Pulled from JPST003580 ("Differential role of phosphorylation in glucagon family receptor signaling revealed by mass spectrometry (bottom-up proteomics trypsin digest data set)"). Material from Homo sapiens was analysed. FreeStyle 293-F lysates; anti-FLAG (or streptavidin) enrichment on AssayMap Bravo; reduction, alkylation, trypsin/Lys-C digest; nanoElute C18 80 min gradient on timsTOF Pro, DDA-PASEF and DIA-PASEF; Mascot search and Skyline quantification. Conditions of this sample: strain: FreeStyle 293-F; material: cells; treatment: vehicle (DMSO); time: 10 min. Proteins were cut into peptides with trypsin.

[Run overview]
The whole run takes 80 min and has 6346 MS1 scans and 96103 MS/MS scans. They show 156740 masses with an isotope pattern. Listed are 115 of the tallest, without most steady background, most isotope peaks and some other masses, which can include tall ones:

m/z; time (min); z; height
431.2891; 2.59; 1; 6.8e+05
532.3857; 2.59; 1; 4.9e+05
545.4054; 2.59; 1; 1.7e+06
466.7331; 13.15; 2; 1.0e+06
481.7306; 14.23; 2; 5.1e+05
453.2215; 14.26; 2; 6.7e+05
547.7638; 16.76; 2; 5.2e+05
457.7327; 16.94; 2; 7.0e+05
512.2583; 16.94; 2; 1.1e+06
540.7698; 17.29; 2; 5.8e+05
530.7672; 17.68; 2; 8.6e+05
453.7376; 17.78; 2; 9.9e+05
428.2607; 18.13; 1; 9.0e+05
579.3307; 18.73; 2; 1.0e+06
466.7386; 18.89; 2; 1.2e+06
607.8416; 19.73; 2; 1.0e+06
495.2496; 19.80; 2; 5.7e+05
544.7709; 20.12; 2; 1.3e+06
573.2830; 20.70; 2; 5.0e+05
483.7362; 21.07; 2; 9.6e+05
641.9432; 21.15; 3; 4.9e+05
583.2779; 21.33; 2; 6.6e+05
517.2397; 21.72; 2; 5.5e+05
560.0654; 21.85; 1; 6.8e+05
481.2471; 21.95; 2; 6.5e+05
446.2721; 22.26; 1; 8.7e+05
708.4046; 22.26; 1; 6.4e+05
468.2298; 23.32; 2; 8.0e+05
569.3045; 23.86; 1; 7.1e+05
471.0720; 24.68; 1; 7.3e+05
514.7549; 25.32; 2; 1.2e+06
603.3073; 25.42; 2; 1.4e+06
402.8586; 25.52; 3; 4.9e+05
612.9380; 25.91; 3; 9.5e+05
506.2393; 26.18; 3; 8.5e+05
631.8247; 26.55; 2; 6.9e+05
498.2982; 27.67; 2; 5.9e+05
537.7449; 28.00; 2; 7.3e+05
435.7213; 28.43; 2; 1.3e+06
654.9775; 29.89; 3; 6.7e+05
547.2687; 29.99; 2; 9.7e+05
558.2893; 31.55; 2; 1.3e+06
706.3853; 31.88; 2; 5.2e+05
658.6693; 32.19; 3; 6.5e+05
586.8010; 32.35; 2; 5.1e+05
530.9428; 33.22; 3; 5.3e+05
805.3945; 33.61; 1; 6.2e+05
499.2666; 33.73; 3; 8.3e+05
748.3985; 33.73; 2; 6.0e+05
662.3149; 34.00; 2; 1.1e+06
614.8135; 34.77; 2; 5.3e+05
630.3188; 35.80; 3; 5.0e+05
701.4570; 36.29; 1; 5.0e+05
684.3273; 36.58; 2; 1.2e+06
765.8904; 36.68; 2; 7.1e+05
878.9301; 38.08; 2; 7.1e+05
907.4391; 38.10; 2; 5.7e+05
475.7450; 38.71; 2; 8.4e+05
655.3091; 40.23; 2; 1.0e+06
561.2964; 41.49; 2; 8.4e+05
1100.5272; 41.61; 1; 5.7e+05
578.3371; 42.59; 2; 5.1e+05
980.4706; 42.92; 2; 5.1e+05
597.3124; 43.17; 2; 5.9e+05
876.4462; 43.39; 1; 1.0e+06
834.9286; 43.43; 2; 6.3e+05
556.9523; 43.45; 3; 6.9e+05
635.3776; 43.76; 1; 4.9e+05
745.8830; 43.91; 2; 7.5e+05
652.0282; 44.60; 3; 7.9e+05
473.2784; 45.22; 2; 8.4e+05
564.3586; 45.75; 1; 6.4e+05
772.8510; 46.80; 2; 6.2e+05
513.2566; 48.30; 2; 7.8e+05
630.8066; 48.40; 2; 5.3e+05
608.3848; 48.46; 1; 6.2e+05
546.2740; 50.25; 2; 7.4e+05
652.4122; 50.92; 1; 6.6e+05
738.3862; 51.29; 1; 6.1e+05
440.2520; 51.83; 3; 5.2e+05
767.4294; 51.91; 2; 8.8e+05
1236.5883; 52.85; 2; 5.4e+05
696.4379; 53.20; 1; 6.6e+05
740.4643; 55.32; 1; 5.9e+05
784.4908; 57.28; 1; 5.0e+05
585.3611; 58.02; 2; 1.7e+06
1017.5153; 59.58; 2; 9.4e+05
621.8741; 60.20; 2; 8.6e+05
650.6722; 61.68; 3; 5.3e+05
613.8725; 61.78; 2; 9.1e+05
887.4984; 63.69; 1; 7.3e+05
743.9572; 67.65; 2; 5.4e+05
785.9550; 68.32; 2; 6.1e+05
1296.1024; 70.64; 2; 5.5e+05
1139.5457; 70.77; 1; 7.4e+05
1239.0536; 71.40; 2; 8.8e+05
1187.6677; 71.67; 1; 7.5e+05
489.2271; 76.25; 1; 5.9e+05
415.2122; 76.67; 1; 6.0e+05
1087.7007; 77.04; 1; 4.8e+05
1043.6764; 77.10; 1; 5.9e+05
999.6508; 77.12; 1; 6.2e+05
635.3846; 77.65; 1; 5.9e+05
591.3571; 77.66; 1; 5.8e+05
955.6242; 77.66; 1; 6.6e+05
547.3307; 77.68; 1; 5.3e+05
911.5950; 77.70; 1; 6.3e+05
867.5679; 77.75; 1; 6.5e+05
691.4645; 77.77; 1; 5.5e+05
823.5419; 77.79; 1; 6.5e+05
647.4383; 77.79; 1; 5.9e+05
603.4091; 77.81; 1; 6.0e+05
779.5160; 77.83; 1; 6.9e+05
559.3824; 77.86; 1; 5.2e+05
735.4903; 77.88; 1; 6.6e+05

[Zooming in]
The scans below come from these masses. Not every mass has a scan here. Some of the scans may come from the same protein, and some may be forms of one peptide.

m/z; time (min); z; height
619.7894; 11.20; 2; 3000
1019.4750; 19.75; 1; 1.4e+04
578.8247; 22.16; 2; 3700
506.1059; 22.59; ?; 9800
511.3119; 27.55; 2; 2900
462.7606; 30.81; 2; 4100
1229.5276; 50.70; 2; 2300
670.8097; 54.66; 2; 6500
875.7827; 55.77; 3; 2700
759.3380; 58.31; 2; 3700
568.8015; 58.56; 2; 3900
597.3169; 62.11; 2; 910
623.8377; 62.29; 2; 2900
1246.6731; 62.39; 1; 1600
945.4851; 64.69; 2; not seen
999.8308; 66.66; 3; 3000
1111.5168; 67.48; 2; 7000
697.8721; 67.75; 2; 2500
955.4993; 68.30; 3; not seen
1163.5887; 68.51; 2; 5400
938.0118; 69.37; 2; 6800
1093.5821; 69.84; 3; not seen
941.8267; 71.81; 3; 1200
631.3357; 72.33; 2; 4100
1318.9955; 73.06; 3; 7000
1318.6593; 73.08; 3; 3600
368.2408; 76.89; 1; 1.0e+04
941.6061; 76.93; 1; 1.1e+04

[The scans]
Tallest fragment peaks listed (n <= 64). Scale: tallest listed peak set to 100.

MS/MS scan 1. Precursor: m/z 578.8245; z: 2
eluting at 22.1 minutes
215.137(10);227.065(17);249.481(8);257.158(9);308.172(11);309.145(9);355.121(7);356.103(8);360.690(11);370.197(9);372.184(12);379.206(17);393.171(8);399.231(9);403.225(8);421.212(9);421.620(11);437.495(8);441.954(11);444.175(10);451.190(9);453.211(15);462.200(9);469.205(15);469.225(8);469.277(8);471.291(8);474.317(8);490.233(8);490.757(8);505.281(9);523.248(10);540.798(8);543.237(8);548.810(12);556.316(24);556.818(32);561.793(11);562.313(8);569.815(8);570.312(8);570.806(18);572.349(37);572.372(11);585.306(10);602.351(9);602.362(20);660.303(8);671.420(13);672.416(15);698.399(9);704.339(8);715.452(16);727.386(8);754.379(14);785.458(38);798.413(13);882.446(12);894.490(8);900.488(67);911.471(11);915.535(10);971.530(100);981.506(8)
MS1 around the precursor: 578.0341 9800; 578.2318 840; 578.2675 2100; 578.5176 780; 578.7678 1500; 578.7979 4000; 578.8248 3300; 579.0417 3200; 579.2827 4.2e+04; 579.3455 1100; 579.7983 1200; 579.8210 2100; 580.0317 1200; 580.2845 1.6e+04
Peaks accounted for: 572.349 (y5), 671.420 (y6), 785.458 (y7), 900.488 (y8), 971.530 (y9), 257.158 (b2), 372.184 (b3), 585.306 (b5), 798.413 (b7), 469.205 (b4-NH3), 569.815 (p-H2O 2+), 570.312 (p-NH3 2+)
Best hit: (cam)-KADNVVNIAR
Confidence: 80%
Other contenders: K(cam)ADNVVNIAR, probability 10%
Too few site-determining ions to place the modification firmly.

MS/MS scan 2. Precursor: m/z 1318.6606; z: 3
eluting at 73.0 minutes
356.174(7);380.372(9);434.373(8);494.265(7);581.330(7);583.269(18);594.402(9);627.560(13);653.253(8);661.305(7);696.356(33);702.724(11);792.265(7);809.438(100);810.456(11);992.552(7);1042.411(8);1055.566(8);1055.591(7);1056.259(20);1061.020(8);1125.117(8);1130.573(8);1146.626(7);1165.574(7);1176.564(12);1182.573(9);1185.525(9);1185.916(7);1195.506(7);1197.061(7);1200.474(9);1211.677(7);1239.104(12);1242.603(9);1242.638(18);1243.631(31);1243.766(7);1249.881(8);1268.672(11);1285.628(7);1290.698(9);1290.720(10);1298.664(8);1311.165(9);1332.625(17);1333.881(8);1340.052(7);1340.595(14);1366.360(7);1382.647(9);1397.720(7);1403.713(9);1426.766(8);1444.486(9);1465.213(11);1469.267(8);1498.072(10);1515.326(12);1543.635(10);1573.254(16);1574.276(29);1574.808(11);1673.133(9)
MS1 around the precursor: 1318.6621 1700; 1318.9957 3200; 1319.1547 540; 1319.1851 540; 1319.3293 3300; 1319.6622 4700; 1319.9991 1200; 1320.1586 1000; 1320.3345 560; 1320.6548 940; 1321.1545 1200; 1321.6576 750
Peaks accounted for: 661.305 (y6), 1332.625 (y24 2+), 1573.254 (y28 2+), 583.269 (b5), 696.356 (b6), 809.438 (b7), 1290.720 (b11), 581.330 (int. PQELL)
Best hit: LDPQELLPWVVPNNQGIAQEEALHLIDEMDLNGDK
Confidence: 60%

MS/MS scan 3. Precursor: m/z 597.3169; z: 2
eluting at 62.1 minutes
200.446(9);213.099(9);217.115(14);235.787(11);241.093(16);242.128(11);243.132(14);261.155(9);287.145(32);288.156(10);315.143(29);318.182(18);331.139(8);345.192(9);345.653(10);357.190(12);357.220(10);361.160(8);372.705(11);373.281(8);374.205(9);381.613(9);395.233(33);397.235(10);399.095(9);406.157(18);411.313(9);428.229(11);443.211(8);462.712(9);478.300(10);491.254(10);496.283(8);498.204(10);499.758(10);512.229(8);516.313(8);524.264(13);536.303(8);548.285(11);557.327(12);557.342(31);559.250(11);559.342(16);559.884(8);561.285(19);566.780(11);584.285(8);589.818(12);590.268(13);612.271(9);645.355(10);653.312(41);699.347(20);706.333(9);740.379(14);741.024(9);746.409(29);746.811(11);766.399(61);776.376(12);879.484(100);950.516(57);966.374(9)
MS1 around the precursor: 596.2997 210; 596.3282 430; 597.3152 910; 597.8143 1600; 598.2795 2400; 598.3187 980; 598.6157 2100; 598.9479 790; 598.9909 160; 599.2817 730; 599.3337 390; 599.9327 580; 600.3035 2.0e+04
Peaks accounted for: 395.233 (y3), 524.264 (y4), 653.312 (y5), 766.399 (y6), 879.484 (y7), 950.516 (y8), 315.143 (b2), 428.229 (b3), 287.145 (a2)
Best hit: (cam)-WAIIEEFTK
Confidence: 85%

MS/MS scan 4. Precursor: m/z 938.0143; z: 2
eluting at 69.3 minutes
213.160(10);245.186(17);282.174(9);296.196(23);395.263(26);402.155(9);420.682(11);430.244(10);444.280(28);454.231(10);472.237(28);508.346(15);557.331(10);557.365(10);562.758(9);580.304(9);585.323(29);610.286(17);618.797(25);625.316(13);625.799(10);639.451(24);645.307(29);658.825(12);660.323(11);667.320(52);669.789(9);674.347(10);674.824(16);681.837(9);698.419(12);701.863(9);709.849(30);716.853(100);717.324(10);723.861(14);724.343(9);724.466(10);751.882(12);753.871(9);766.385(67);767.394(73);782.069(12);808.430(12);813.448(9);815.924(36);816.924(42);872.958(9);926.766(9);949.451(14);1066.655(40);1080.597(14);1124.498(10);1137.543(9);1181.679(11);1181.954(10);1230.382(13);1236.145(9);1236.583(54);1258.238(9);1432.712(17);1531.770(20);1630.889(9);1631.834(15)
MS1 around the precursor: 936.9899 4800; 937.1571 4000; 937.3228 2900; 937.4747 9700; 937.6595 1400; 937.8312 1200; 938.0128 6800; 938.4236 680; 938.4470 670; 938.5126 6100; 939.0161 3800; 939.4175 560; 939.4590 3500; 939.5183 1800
Peaks accounted for: 245.186 (y2), 639.451 (y6), 724.343 (b6), 949.451 (b8), 1236.583 (b10), 618.797 (b10 2+), 667.320 (b11 2+), 1432.712 (b12), 716.853 (b12 2+), 1531.770 (b13), 766.385 (b13 2+), 815.924 (b14 2+), 872.958 (y15-NH3 2+), 610.286 (b10-NH3 2+), 296.196 (int. PVV), 395.263 (int. PVVV), 508.346 (int. PVVVI)
Best hit: LALC(cam)EHPQWTPVVVIL
Confidence: 85%

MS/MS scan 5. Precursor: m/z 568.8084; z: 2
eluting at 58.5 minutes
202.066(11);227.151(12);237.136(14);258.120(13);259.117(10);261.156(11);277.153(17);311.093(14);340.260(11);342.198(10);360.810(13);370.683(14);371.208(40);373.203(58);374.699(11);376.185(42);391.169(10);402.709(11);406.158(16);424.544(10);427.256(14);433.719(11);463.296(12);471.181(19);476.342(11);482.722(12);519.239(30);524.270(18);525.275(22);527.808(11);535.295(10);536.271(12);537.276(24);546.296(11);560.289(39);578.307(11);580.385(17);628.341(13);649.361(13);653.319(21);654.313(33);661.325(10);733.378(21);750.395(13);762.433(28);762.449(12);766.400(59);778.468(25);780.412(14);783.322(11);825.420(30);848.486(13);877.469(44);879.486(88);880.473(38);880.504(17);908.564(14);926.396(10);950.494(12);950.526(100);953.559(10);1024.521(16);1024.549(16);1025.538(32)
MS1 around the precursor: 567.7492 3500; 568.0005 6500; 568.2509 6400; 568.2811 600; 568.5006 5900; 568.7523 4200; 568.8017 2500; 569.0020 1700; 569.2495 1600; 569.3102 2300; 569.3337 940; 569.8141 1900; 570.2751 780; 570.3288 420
Compared with scan 3, the neutral mass is about 57.02 Da lighter. The peaks in common include scan 3's y4, y5, y6, y7 and y8. Moved by the same mass: that scan's b2 to 258.120, b3 to 371.208.
Peaks accounted for: 524.270 (y4), 653.319 (y5), 766.400 (y6), 879.486 (y7), 950.526 (y8), 258.120 (b2), 371.208 (b3), 374.699 (y6-H2O 2+), 560.289 (p-NH3 2+), 406.158 (int. EEF), 427.256 (int. AIIE)
Best hit: WAIIEEFTK
Confidence: 90%

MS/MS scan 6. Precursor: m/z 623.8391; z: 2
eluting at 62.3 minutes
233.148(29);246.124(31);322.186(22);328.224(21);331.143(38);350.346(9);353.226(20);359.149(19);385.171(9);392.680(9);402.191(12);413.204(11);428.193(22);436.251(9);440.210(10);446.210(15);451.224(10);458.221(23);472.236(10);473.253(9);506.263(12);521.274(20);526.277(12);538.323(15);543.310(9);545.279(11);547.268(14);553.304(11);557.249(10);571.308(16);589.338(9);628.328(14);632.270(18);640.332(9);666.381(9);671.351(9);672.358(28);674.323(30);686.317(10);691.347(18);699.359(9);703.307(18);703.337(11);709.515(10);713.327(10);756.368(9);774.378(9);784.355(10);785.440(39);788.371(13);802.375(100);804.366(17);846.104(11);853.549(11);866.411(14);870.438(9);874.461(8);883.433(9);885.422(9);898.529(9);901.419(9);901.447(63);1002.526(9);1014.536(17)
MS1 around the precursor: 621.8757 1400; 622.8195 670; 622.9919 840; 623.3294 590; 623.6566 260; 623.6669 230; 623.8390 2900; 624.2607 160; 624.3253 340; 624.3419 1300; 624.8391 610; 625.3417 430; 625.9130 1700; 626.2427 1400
Peaks accounted for: 233.148 (y2), 331.143 (b3), 545.279 (b5), 674.323 (b6), 802.375 (b7), 901.447 (b8), 1014.536 (b9), 328.224 (y3-H2O), 785.440 (y7-H2O), 898.529 (y8-H2O), 784.355 (b7-H2O), 883.433 (b8-H2O), 774.378 (a7), 446.210 (int. AC(cam)IT)
Best hit: VAC(cam)ITEQVLTL
Confidence: 99%

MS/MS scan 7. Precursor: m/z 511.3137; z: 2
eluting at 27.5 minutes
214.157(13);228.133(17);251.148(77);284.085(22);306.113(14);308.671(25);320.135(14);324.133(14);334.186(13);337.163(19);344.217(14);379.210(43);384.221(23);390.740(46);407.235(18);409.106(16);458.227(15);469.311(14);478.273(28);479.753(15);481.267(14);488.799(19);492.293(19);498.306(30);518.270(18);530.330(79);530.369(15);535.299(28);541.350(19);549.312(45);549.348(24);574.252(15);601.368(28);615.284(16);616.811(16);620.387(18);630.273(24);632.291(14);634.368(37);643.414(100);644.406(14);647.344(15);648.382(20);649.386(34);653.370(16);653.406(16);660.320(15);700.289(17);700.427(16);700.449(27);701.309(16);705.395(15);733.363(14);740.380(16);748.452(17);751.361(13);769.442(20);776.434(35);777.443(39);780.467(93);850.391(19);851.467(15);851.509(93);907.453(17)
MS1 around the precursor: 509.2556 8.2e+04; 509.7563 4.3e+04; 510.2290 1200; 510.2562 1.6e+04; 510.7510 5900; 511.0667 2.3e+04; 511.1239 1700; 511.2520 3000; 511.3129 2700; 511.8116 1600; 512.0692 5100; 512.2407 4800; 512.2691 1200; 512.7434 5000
Peaks accounted for: 530.330 (y5), 643.414 (y6), 780.467 (y7), 390.740 (y7 2+), 851.509 (y8), 379.210 (b3), 492.293 (b4), 549.312 (b5), 648.382 (b6), 776.434 (b7), 214.157 (a2), 620.387 (a6), 384.221 (int. GVQV)
Best hit: (cam)-LAHLGVQVK
Confidence: 85%

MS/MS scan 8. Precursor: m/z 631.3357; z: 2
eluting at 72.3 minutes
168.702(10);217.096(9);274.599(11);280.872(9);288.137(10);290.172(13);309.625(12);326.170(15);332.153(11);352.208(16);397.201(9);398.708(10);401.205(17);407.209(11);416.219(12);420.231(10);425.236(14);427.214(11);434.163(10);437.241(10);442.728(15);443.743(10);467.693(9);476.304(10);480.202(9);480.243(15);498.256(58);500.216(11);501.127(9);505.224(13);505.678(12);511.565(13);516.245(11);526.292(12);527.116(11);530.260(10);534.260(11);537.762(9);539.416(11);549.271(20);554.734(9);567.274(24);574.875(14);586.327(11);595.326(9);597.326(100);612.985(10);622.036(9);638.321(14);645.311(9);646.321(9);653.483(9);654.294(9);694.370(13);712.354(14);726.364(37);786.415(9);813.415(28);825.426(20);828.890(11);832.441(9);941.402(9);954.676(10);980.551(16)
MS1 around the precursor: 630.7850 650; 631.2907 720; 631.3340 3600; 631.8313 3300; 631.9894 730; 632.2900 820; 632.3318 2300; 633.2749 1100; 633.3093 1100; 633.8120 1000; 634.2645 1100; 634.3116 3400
Peaks accounted for: 290.172 (y3), 437.241 (y4), 326.170 (b3), 425.236 (b4), 526.292 (b5), 726.364 (b7), 825.426 (b8)
Best hit: DLPVTEAVFSAL
Confidence: 80%

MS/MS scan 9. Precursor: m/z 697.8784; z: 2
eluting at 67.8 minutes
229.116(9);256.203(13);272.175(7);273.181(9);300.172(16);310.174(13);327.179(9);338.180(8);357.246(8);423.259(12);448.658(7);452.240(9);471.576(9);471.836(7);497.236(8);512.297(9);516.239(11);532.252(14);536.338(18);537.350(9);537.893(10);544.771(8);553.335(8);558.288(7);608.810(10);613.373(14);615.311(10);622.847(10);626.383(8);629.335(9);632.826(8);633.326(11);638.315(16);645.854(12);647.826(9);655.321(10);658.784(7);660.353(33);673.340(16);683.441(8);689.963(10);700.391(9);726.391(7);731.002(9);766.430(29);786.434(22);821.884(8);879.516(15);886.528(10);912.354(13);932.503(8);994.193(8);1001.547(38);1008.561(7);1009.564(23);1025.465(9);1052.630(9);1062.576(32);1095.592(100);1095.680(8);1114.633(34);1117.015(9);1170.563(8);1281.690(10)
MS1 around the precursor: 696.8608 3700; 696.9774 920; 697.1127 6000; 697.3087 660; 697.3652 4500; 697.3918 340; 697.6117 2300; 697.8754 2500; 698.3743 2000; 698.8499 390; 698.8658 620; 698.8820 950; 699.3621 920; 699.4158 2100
Peaks accounted for: 310.174 (y2), 423.259 (y3), 536.338 (y4), 766.430 (y6), 879.516 (y7), 1008.561 (y8), 1095.592 (y9), 1281.690 (y10), 300.172 (b2), 516.239 (b4), 629.335 (b5), 632.826 (y10-NH3 2+), 272.175 (a2), 633.326 (y10-NH3 2+ iso1)
Best hit: LWSEITELLYK
Confidence: 99%

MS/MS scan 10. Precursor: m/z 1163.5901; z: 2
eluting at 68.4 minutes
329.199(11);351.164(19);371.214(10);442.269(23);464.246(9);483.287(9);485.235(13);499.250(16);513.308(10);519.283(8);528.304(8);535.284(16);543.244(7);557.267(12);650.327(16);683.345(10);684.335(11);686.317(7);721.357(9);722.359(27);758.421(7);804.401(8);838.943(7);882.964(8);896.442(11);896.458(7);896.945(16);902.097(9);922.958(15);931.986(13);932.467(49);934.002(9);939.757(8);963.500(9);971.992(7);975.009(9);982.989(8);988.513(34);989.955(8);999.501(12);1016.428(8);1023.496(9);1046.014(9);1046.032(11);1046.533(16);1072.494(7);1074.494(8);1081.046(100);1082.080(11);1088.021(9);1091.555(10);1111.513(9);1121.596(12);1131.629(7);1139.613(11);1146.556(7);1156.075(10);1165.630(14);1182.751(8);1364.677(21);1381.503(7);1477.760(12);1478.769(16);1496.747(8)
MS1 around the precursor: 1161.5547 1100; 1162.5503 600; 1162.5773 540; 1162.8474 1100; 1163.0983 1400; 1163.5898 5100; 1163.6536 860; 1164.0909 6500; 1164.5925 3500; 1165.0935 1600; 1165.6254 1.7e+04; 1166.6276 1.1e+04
Peaks accounted for: 351.164 (y3), 464.246 (y4), 535.284 (y5), 650.327 (y6), 721.357 (y7), 999.501 (y18 2+), 1091.555 (y20 2+), 442.269 (b5), 1121.596 (b11), 1364.677 (b13), 1477.760 (b14), 838.943 (b16 2+), 896.442 (b17 2+), 988.513 (b19 2+), 1081.046 (b21 2+), 922.958 (b18-H2O 2+), 485.235 (int. DQLQ), 896.945 (b17 2+ iso1), 1478.769 (b14 iso1)
Best hit: SGLAIVSQHDLDQLQADAINAF
Confidence: 99%

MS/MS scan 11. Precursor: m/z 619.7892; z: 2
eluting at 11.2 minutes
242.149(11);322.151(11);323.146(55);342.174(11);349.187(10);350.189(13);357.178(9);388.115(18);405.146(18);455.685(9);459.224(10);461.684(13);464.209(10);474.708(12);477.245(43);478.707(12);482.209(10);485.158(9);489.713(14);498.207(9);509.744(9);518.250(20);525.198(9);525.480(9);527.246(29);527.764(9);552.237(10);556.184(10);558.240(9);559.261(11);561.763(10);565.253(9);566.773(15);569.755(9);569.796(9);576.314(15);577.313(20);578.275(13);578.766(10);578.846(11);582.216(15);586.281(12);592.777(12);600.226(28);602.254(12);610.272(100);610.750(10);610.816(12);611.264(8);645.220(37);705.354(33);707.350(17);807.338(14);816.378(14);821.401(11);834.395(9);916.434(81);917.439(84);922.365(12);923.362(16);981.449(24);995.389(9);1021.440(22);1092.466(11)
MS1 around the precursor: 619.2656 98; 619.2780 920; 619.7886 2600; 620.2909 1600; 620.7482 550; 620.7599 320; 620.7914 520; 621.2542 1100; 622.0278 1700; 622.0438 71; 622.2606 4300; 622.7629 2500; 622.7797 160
Peaks accounted for: 916.434 (y10), 527.246 (y11 2+), 323.146 (b3), 807.338 (b9), 922.365 (b10), 461.684 (b10 2+), 1021.440 (b11), 1092.466 (b12), 518.250 (y11-H2O 2+), 322.151 (int. HPS), 917.439 (y10 iso1)
Best hit: (cam)-GAHPSGGADDVAK
Confidence: 30%
Other contenders: GAH(cam)PSGGADDVAK, probability 5%
Too few site-determining ions to place the modification firmly.

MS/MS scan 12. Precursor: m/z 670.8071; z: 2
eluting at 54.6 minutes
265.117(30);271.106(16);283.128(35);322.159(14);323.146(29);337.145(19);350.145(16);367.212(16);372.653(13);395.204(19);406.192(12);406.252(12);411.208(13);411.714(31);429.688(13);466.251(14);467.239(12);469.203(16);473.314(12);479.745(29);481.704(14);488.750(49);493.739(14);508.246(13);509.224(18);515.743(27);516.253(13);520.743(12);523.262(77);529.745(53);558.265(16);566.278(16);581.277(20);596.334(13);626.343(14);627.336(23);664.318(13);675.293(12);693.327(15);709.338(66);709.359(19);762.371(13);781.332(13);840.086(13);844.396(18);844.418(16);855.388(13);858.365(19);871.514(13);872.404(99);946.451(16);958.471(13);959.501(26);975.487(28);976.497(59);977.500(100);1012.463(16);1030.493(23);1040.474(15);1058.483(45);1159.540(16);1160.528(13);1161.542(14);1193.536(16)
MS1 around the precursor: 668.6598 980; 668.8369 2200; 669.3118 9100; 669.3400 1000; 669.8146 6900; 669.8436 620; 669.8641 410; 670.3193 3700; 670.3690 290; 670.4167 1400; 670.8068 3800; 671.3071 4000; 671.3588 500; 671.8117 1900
Peaks accounted for: 283.128 (y2), 469.203 (y3), 395.204 (b4), 523.262 (b5), 709.338 (b6), 872.404 (b7), 1058.483 (b8), 529.745 (b8 2+), 1159.540 (b9), 265.117 (y2-H2O), 1040.474 (b8-H2O), 520.743 (b8-H2O 2+), 1030.493 (a8), 323.146 (int. GHQ), 509.224 (int. GHQW)
Best hit: SIGHQWYWTY
Confidence: 99%

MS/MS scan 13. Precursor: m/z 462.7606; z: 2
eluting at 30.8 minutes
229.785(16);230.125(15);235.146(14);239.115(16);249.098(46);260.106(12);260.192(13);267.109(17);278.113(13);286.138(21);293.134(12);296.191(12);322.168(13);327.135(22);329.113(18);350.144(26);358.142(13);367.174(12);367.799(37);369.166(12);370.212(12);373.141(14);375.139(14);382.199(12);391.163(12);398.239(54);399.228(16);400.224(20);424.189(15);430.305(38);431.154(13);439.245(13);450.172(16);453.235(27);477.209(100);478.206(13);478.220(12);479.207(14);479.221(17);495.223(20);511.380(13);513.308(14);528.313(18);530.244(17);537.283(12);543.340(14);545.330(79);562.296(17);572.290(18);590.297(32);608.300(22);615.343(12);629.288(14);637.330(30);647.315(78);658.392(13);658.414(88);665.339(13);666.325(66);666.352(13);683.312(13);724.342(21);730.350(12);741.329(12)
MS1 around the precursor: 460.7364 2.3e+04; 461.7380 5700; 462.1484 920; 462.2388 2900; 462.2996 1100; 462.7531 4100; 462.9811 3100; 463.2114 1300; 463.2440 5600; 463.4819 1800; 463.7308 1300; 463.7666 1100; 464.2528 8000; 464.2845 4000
Peaks accounted for: 260.192 (y2), 430.305 (y4), 545.330 (y5), 658.414 (y6), 398.239 (y7 2+), 267.109 (b2), 495.223 (b4), 608.300 (b5), 249.098 (b2-H2O), 477.209 (b4-H2O), 590.297 (b5-H2O), 647.315 (b6-H2O), 239.115 (a2), 286.138 (int. DLG)
Best hit: EHIDLGIK
Confidence: 99%

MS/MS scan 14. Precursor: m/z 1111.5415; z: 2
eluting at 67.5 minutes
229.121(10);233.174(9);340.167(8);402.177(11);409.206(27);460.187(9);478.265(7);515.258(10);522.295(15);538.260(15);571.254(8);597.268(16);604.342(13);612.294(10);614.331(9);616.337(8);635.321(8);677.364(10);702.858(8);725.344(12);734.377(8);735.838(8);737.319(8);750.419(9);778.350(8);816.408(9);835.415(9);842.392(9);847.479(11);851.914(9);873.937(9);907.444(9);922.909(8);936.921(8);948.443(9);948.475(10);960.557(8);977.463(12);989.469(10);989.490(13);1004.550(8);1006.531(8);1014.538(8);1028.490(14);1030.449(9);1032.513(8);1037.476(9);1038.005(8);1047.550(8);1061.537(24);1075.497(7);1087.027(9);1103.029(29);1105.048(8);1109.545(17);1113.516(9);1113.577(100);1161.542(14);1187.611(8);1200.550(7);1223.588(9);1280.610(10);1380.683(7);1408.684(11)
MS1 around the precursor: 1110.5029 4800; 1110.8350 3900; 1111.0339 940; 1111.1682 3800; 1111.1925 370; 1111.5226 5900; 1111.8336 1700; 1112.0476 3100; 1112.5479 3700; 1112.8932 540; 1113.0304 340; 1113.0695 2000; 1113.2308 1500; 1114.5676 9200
Peaks accounted for: 409.206 (y3), 522.295 (y4), 977.463 (y7), 1161.542 (y9), 402.177 (b3), 515.258 (b4), 614.331 (b5), 948.443 (b8), 1061.537 (b9), 1408.684 (b12), 907.444 (b15 2+), 229.121 (y2-NH3), 816.408 (b7-H2O), 842.392 (b14-NH3 2+), 1037.476 (b17-NH3 2+), 1380.683 (a12), 1103.029 (p-NH3 2+)
Best hit: THYIVGYNLPSYEYLYNL
Confidence: 99%

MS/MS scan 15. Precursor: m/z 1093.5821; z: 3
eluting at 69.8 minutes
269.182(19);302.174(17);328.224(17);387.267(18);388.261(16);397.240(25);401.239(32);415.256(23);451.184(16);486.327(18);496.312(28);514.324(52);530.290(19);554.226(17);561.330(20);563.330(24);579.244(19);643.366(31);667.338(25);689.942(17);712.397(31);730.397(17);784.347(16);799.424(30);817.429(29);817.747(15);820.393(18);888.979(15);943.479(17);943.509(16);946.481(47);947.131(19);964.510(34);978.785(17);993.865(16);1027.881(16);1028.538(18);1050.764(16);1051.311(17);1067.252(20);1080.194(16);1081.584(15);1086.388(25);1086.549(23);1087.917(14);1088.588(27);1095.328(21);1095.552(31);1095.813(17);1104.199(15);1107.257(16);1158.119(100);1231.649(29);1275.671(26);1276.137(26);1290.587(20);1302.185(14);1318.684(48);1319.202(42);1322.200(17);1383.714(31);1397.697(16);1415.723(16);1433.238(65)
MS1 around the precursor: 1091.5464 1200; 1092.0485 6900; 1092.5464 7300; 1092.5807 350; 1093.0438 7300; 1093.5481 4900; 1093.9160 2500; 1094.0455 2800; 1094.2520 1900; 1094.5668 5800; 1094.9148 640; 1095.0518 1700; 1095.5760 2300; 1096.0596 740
Peaks accounted for: 563.330 (y4), 1158.119 (y21 2+), 1231.649 (y22 2+), 1318.684 (y24 2+), 302.174 (b3), 415.256 (b4), 514.324 (b5), 643.366 (b6), 730.397 (b7), 817.429 (b8), 943.509 (y17-H2O 2+), 496.312 (b5-H2O), 799.424 (b8-H2O), 946.481 (b9-H2O), 486.327 (a5), 401.239 (int. STLV), 451.184 (int. ESSF)
Best hit: ISTLVESSFPSNLGAGLRPPGFDPYLQFLR
Confidence: 90%

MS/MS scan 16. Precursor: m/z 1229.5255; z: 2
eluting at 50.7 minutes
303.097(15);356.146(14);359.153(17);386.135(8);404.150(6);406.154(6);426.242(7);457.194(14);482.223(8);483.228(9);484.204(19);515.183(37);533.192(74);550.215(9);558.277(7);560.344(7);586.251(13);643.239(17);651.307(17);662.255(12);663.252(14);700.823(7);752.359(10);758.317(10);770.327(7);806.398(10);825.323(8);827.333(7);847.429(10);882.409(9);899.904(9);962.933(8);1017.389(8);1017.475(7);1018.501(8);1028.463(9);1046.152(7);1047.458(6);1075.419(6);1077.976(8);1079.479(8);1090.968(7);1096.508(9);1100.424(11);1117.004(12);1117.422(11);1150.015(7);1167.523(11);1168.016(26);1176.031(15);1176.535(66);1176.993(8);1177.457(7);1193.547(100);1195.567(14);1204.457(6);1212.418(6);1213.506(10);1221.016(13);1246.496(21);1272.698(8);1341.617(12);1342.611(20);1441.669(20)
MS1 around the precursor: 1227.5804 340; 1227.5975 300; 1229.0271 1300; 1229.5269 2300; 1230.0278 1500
Peaks accounted for: nothing assigned
Best hit: not identified

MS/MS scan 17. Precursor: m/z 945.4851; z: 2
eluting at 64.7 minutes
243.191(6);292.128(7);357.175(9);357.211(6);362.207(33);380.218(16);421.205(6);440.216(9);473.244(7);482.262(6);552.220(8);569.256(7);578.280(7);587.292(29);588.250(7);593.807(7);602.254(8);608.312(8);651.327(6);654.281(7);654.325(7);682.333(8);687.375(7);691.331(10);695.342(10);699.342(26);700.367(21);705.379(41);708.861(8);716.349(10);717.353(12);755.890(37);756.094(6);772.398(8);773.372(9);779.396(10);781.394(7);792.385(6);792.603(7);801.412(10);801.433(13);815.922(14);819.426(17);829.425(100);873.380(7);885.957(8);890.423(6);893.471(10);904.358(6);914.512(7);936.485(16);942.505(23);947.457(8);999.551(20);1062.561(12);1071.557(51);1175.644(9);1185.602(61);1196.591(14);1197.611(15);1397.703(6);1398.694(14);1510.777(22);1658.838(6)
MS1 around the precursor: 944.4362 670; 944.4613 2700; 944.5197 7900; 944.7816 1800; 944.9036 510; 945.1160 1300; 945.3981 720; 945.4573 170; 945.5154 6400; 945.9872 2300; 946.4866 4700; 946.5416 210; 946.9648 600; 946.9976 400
Peaks accounted for: 380.218 (y3), 705.379 (y6), 819.426 (y7), 587.292 (b5), 716.349 (b6), 829.425 (b7), 942.505 (b8), 1071.557 (b9), 1185.602 (b10), 1397.703 (b12), 699.342 (b12 2+), 1510.777 (b13), 755.890 (b13 2+), 885.957 (b15 2+), 362.207 (y3-H2O), 687.375 (y6-H2O), 801.412 (y7-H2O), 801.433 (a7), 936.485 (p-H2O 2+), 357.175 (int. LEN), 440.216 (int. NPDL)
Best hit: KLSEEEILENPDLFLT
Confidence: 99%

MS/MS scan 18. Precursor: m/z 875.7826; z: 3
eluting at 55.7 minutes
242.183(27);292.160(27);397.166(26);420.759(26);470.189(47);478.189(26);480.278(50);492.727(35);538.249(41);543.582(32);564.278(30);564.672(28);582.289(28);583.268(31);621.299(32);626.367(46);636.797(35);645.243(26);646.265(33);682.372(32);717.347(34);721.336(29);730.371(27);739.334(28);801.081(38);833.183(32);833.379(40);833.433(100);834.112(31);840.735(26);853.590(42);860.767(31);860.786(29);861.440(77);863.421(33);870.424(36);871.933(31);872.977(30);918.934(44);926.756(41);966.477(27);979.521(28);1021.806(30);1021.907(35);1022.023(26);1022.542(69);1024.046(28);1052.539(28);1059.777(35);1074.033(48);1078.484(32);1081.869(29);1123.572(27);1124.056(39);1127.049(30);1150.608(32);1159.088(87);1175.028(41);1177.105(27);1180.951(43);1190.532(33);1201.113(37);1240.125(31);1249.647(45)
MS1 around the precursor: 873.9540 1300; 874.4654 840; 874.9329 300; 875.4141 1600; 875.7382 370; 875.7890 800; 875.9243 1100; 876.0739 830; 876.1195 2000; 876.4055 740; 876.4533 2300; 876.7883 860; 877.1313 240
Peaks accounted for: 480.278 (y4), 470.189 (b4), 583.268 (b5), 492.727 (b8 2+), 918.934 (b15 2+), 1240.125 (b21 2+)
Best hit: (cam)-APDELHYTYLDTFGRPVIVAYK
Confidence: 35%

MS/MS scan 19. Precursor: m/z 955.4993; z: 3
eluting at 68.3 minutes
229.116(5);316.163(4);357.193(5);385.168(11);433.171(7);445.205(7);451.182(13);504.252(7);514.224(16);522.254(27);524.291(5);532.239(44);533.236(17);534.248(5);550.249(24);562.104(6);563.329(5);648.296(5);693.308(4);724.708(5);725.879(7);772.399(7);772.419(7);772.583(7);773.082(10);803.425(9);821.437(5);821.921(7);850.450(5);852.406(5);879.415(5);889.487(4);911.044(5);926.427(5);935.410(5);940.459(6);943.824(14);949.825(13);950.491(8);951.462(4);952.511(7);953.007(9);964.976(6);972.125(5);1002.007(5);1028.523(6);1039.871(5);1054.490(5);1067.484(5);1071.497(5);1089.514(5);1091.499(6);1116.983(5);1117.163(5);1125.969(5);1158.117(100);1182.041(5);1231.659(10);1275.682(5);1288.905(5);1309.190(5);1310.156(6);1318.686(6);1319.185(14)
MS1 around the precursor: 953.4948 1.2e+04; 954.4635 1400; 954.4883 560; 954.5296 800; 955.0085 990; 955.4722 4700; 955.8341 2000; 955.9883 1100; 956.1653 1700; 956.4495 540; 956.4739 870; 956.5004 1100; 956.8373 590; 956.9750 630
Relative to scan 15, this peptide measures about 414.25 Da lighter. Shared peaks include that scan's y4, y21 2+, y22 2+ and y24 2+. Shifted by that mass: scan 15's b6 to 229.116 (b2 here).
Peaks accounted for: 563.329 (y4), 803.425 (y13 2+), 952.511 (y17 2+), 1158.117 (y21 2+), 1231.659 (y22 2+), 850.450 (y23 3+), 1318.686 (y24 2+), 229.116 (b2), 550.249 (b5), 1089.514 (b11), 964.976 (b19 2+), 1310.156 (y24-NH3 2+), 385.168 (b4-H2O), 532.239 (b5-H2O), 1071.497 (b11-H2O), 522.254 (a5), 949.825 (p-NH3 3+), 451.182 (int. ESSF), 953.007 (y17 2+ iso1), 1319.185 (y24 2+ iso1)
Best hit: VESSFPSNLGAGLRPPGFDPYLQFLR
Confidence: 90%

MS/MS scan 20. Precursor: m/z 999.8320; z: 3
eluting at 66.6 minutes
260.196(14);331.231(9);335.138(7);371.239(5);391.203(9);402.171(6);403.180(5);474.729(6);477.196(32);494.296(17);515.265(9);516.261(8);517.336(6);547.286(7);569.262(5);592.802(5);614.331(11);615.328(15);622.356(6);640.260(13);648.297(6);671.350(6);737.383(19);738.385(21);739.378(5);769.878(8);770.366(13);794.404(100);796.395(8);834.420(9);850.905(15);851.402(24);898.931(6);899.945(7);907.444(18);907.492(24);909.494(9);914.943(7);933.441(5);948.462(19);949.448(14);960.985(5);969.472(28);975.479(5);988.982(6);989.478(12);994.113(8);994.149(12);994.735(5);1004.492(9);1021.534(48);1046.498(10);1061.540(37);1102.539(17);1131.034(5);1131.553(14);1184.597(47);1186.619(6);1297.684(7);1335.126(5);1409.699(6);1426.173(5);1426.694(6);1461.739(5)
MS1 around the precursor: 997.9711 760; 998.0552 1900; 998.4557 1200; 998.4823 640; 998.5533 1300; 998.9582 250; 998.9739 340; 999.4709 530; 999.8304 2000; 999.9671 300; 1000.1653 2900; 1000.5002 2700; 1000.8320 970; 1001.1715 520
Compared with scan 14, this peptide measures about 775.41 Da heavier. Recurring here: that scan's b3, b4, b5, b8, b9 and b15 2+. Shifted by that mass: that scan's y3 to 1184.597 (y10 here), y4 to 1297.684 (y11 here).
Peaks accounted for: 260.196 (y2), 331.231 (y3), 494.296 (y4), 622.356 (y5), 737.383 (y6), 794.404 (y7), 907.492 (y8), 1021.534 (y9), 1184.597 (y10), 592.802 (y10 2+), 1297.684 (y11), 402.171 (b3), 515.265 (b4), 614.331 (b5), 671.350 (b6), 834.420 (b7), 948.462 (b8), 474.729 (b8 2+), 1061.540 (b9), 850.905 (b14 2+), 907.444 (b15 2+), 988.982 (b16 2+), 1102.539 (b18 2+), 1131.034 (b19 2+), 1426.173 (b24 2+), 1004.492 (y9-NH3), 898.931 (b15-NH3 2+), 994.149 (p-NH3 3+), 477.196 (int. PSYE), 569.262 (int. YEYL), 640.260 (int. PSYEY), 851.402 (b14 2+ iso1), 989.478 (b16 2+ iso1)
Best hit: THYIVGYNLPSYEYLYNLGDQYALK
Confidence: 99%

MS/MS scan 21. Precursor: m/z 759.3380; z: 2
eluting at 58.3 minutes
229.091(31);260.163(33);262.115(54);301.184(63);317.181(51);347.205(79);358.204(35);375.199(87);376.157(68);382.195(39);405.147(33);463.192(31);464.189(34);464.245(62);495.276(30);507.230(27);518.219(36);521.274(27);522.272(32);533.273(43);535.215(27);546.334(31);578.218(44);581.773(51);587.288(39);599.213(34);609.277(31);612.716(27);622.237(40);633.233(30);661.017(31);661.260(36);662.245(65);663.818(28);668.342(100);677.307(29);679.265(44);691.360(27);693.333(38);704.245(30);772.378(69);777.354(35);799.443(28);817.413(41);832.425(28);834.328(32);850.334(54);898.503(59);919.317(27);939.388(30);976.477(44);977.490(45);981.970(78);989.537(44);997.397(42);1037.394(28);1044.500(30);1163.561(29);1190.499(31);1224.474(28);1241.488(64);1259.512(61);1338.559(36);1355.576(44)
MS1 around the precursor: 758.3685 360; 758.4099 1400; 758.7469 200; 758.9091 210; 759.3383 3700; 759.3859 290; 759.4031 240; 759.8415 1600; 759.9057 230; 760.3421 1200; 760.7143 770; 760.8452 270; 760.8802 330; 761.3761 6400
Peaks accounted for: 260.163 (y2), 317.181 (y3), 464.245 (y4), 521.274 (y5), 668.342 (y6), 229.091 (b2), 376.157 (b3), 463.192 (b4), 578.218 (b5), 679.265 (b6), 850.334 (b8), 997.397 (b9), 661.260 (b6-H2O), 662.245 (b6-NH3), 1037.394 (b10-NH3), 1241.488 (b12-NH3), 262.115 (int. GFG), 375.199 (int. GFGI)
Best hit: NNFSDTGNFGFGIQ
Confidence: 99%

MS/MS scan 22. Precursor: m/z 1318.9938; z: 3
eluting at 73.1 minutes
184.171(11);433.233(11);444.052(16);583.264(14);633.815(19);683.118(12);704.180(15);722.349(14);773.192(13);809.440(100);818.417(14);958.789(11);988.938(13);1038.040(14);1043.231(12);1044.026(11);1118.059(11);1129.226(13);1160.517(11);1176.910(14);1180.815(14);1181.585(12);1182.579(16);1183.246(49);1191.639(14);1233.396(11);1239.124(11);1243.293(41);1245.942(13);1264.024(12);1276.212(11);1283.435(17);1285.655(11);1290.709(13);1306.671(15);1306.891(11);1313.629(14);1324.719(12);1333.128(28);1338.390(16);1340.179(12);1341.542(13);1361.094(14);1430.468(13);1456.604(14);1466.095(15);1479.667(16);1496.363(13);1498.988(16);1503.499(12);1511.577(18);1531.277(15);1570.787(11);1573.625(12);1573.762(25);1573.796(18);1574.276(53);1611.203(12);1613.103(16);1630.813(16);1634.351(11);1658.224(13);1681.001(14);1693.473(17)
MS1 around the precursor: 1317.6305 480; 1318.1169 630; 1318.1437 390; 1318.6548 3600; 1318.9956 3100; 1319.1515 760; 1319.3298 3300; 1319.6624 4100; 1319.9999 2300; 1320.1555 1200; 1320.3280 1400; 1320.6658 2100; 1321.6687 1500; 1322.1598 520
Peaks accounted for: nothing assigned
Best hit: not identified

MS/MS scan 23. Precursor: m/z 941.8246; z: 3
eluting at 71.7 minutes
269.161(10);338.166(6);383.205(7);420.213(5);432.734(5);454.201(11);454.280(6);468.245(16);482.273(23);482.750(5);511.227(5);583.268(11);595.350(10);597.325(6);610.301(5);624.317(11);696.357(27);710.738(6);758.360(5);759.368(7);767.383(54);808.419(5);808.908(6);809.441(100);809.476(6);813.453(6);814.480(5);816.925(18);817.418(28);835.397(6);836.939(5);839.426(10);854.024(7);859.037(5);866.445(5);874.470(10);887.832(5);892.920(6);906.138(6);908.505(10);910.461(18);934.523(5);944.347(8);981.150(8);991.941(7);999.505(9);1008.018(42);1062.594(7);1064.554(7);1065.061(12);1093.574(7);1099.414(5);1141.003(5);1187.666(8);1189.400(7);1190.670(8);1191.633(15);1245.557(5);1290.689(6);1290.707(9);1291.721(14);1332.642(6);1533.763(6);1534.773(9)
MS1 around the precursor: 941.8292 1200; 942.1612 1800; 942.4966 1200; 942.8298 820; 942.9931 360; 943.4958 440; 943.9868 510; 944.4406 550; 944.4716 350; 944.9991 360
Peaks accounted for: 269.161 (y2), 839.426 (y7), 420.213 (y7 2+), 910.461 (y8), 1533.763 (y14), 767.383 (y14 2+), 816.925 (y15 2+), 866.445 (y16 2+), 1008.018 (y18 2+), 1064.554 (y19 2+), 583.268 (b5), 696.357 (b6), 809.441 (b7), 1191.633 (b10), 1290.707 (b11), 808.419 (y15-NH3 2+), 999.505 (y18-NH3 2+), 383.205 (int. PWV), 454.201 (int. PNNQ), 468.245 (int. PQEL), 482.273 (int. PWVV), 511.227 (int. PNNQG), 1065.061 (y19 2+ iso1), 1291.721 (b11 iso1), 1534.773 (y14 iso1)
Best hit: LDPQELLPWVVPNNQGIAQEEALHL
Confidence: 90%

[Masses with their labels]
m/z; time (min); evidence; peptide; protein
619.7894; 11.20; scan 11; (cam)-GAHPSGGADDVAK (only a guess); CKAP4, if the peptide is right
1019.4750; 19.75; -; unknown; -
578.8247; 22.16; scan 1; (cam)-KADNVVNIAR (site uncertain); NUP205
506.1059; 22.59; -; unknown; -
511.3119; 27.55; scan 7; (cam)-LAHLGVQVK; RPN1
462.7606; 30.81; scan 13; EHIDLGIK; RPL11
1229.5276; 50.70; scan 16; unknown; -
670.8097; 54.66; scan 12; SIGHQWYWTY; MT-CO2
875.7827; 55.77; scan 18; (cam)-APDELHYTYLDTFGRPVIVAYK (only a guess); RPN1, if the peptide is right
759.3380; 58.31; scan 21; NNFSDTGNFGFGIQ; RPL11
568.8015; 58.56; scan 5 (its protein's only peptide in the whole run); WAIIEEFTK; MT-ND2 (rests on one peptide)
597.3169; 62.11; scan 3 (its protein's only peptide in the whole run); (cam)-WAIIEEFTK; MT-ND2 (rests on one peptide)
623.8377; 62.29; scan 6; VAC(cam)ITEQVLTL; RPN1
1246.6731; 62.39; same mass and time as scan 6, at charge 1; VAC(cam)ITEQVLTL; RPN1
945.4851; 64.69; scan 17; KLSEEEILENPDLFLT; RCN2
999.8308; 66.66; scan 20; THYIVGYNLPSYEYLYNLGDQYALK; RPN1
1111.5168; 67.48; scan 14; THYIVGYNLPSYEYLYNL; RPN1
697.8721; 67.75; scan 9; LWSEITELLYK; LRPPRC
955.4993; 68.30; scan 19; VESSFPSNLGAGLRPPGFDPYLQFLR; NUP205
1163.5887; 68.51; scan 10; SGLAIVSQHDLDQLQADAINAF; NUP205
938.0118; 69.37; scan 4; LALC(cam)EHPQWTPVVVIL; NUP205
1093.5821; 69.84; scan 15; ISTLVESSFPSNLGAGLRPPGFDPYLQFLR; NUP205
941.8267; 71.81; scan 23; LDPQELLPWVVPNNQGIAQEEALHL; RCN2
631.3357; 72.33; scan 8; DLPVTEAVFSAL (uncertain); LRPPRC, if the peptide is right
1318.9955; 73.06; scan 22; unknown; -
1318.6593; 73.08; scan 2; LDPQELLPWVVPNNQGIAQEEALHLIDEMDLNGDK (uncertain); RCN2, if the peptide is right
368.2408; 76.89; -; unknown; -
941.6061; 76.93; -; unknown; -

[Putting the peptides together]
- Scans 1, 4, 10, 15 and 19: 5 peptides of Nuclear pore complex protein Nup205 (NUP205, Q92621). These scans cover residues 616-631, 711-740, 892-901 and 1950-1971 of its 2012 residues.
- Scans 6, 7, 14 and 20: 4 peptides of Dolichyl-diphosphooligosaccharide--protein glycosyltransferase subunit 1 (RPN1, P04843). These scans cover residues 81-89, 328-352 and 475-485 of its 607 residues. Scan 18 may belong here too.
- Scans 13 and 21: 2 peptides of Large ribosomal subunit protein uL5 (RPL11, P62913). These scans cover residues 97-118 of its 178 residues.
- Scans 17 and 23: 2 peptides of Reticulocalbin-2 (RCN2, Q14257). These scans cover residues 247-271 and 282-297 of its 317 residues. Scan 2 may belong here too.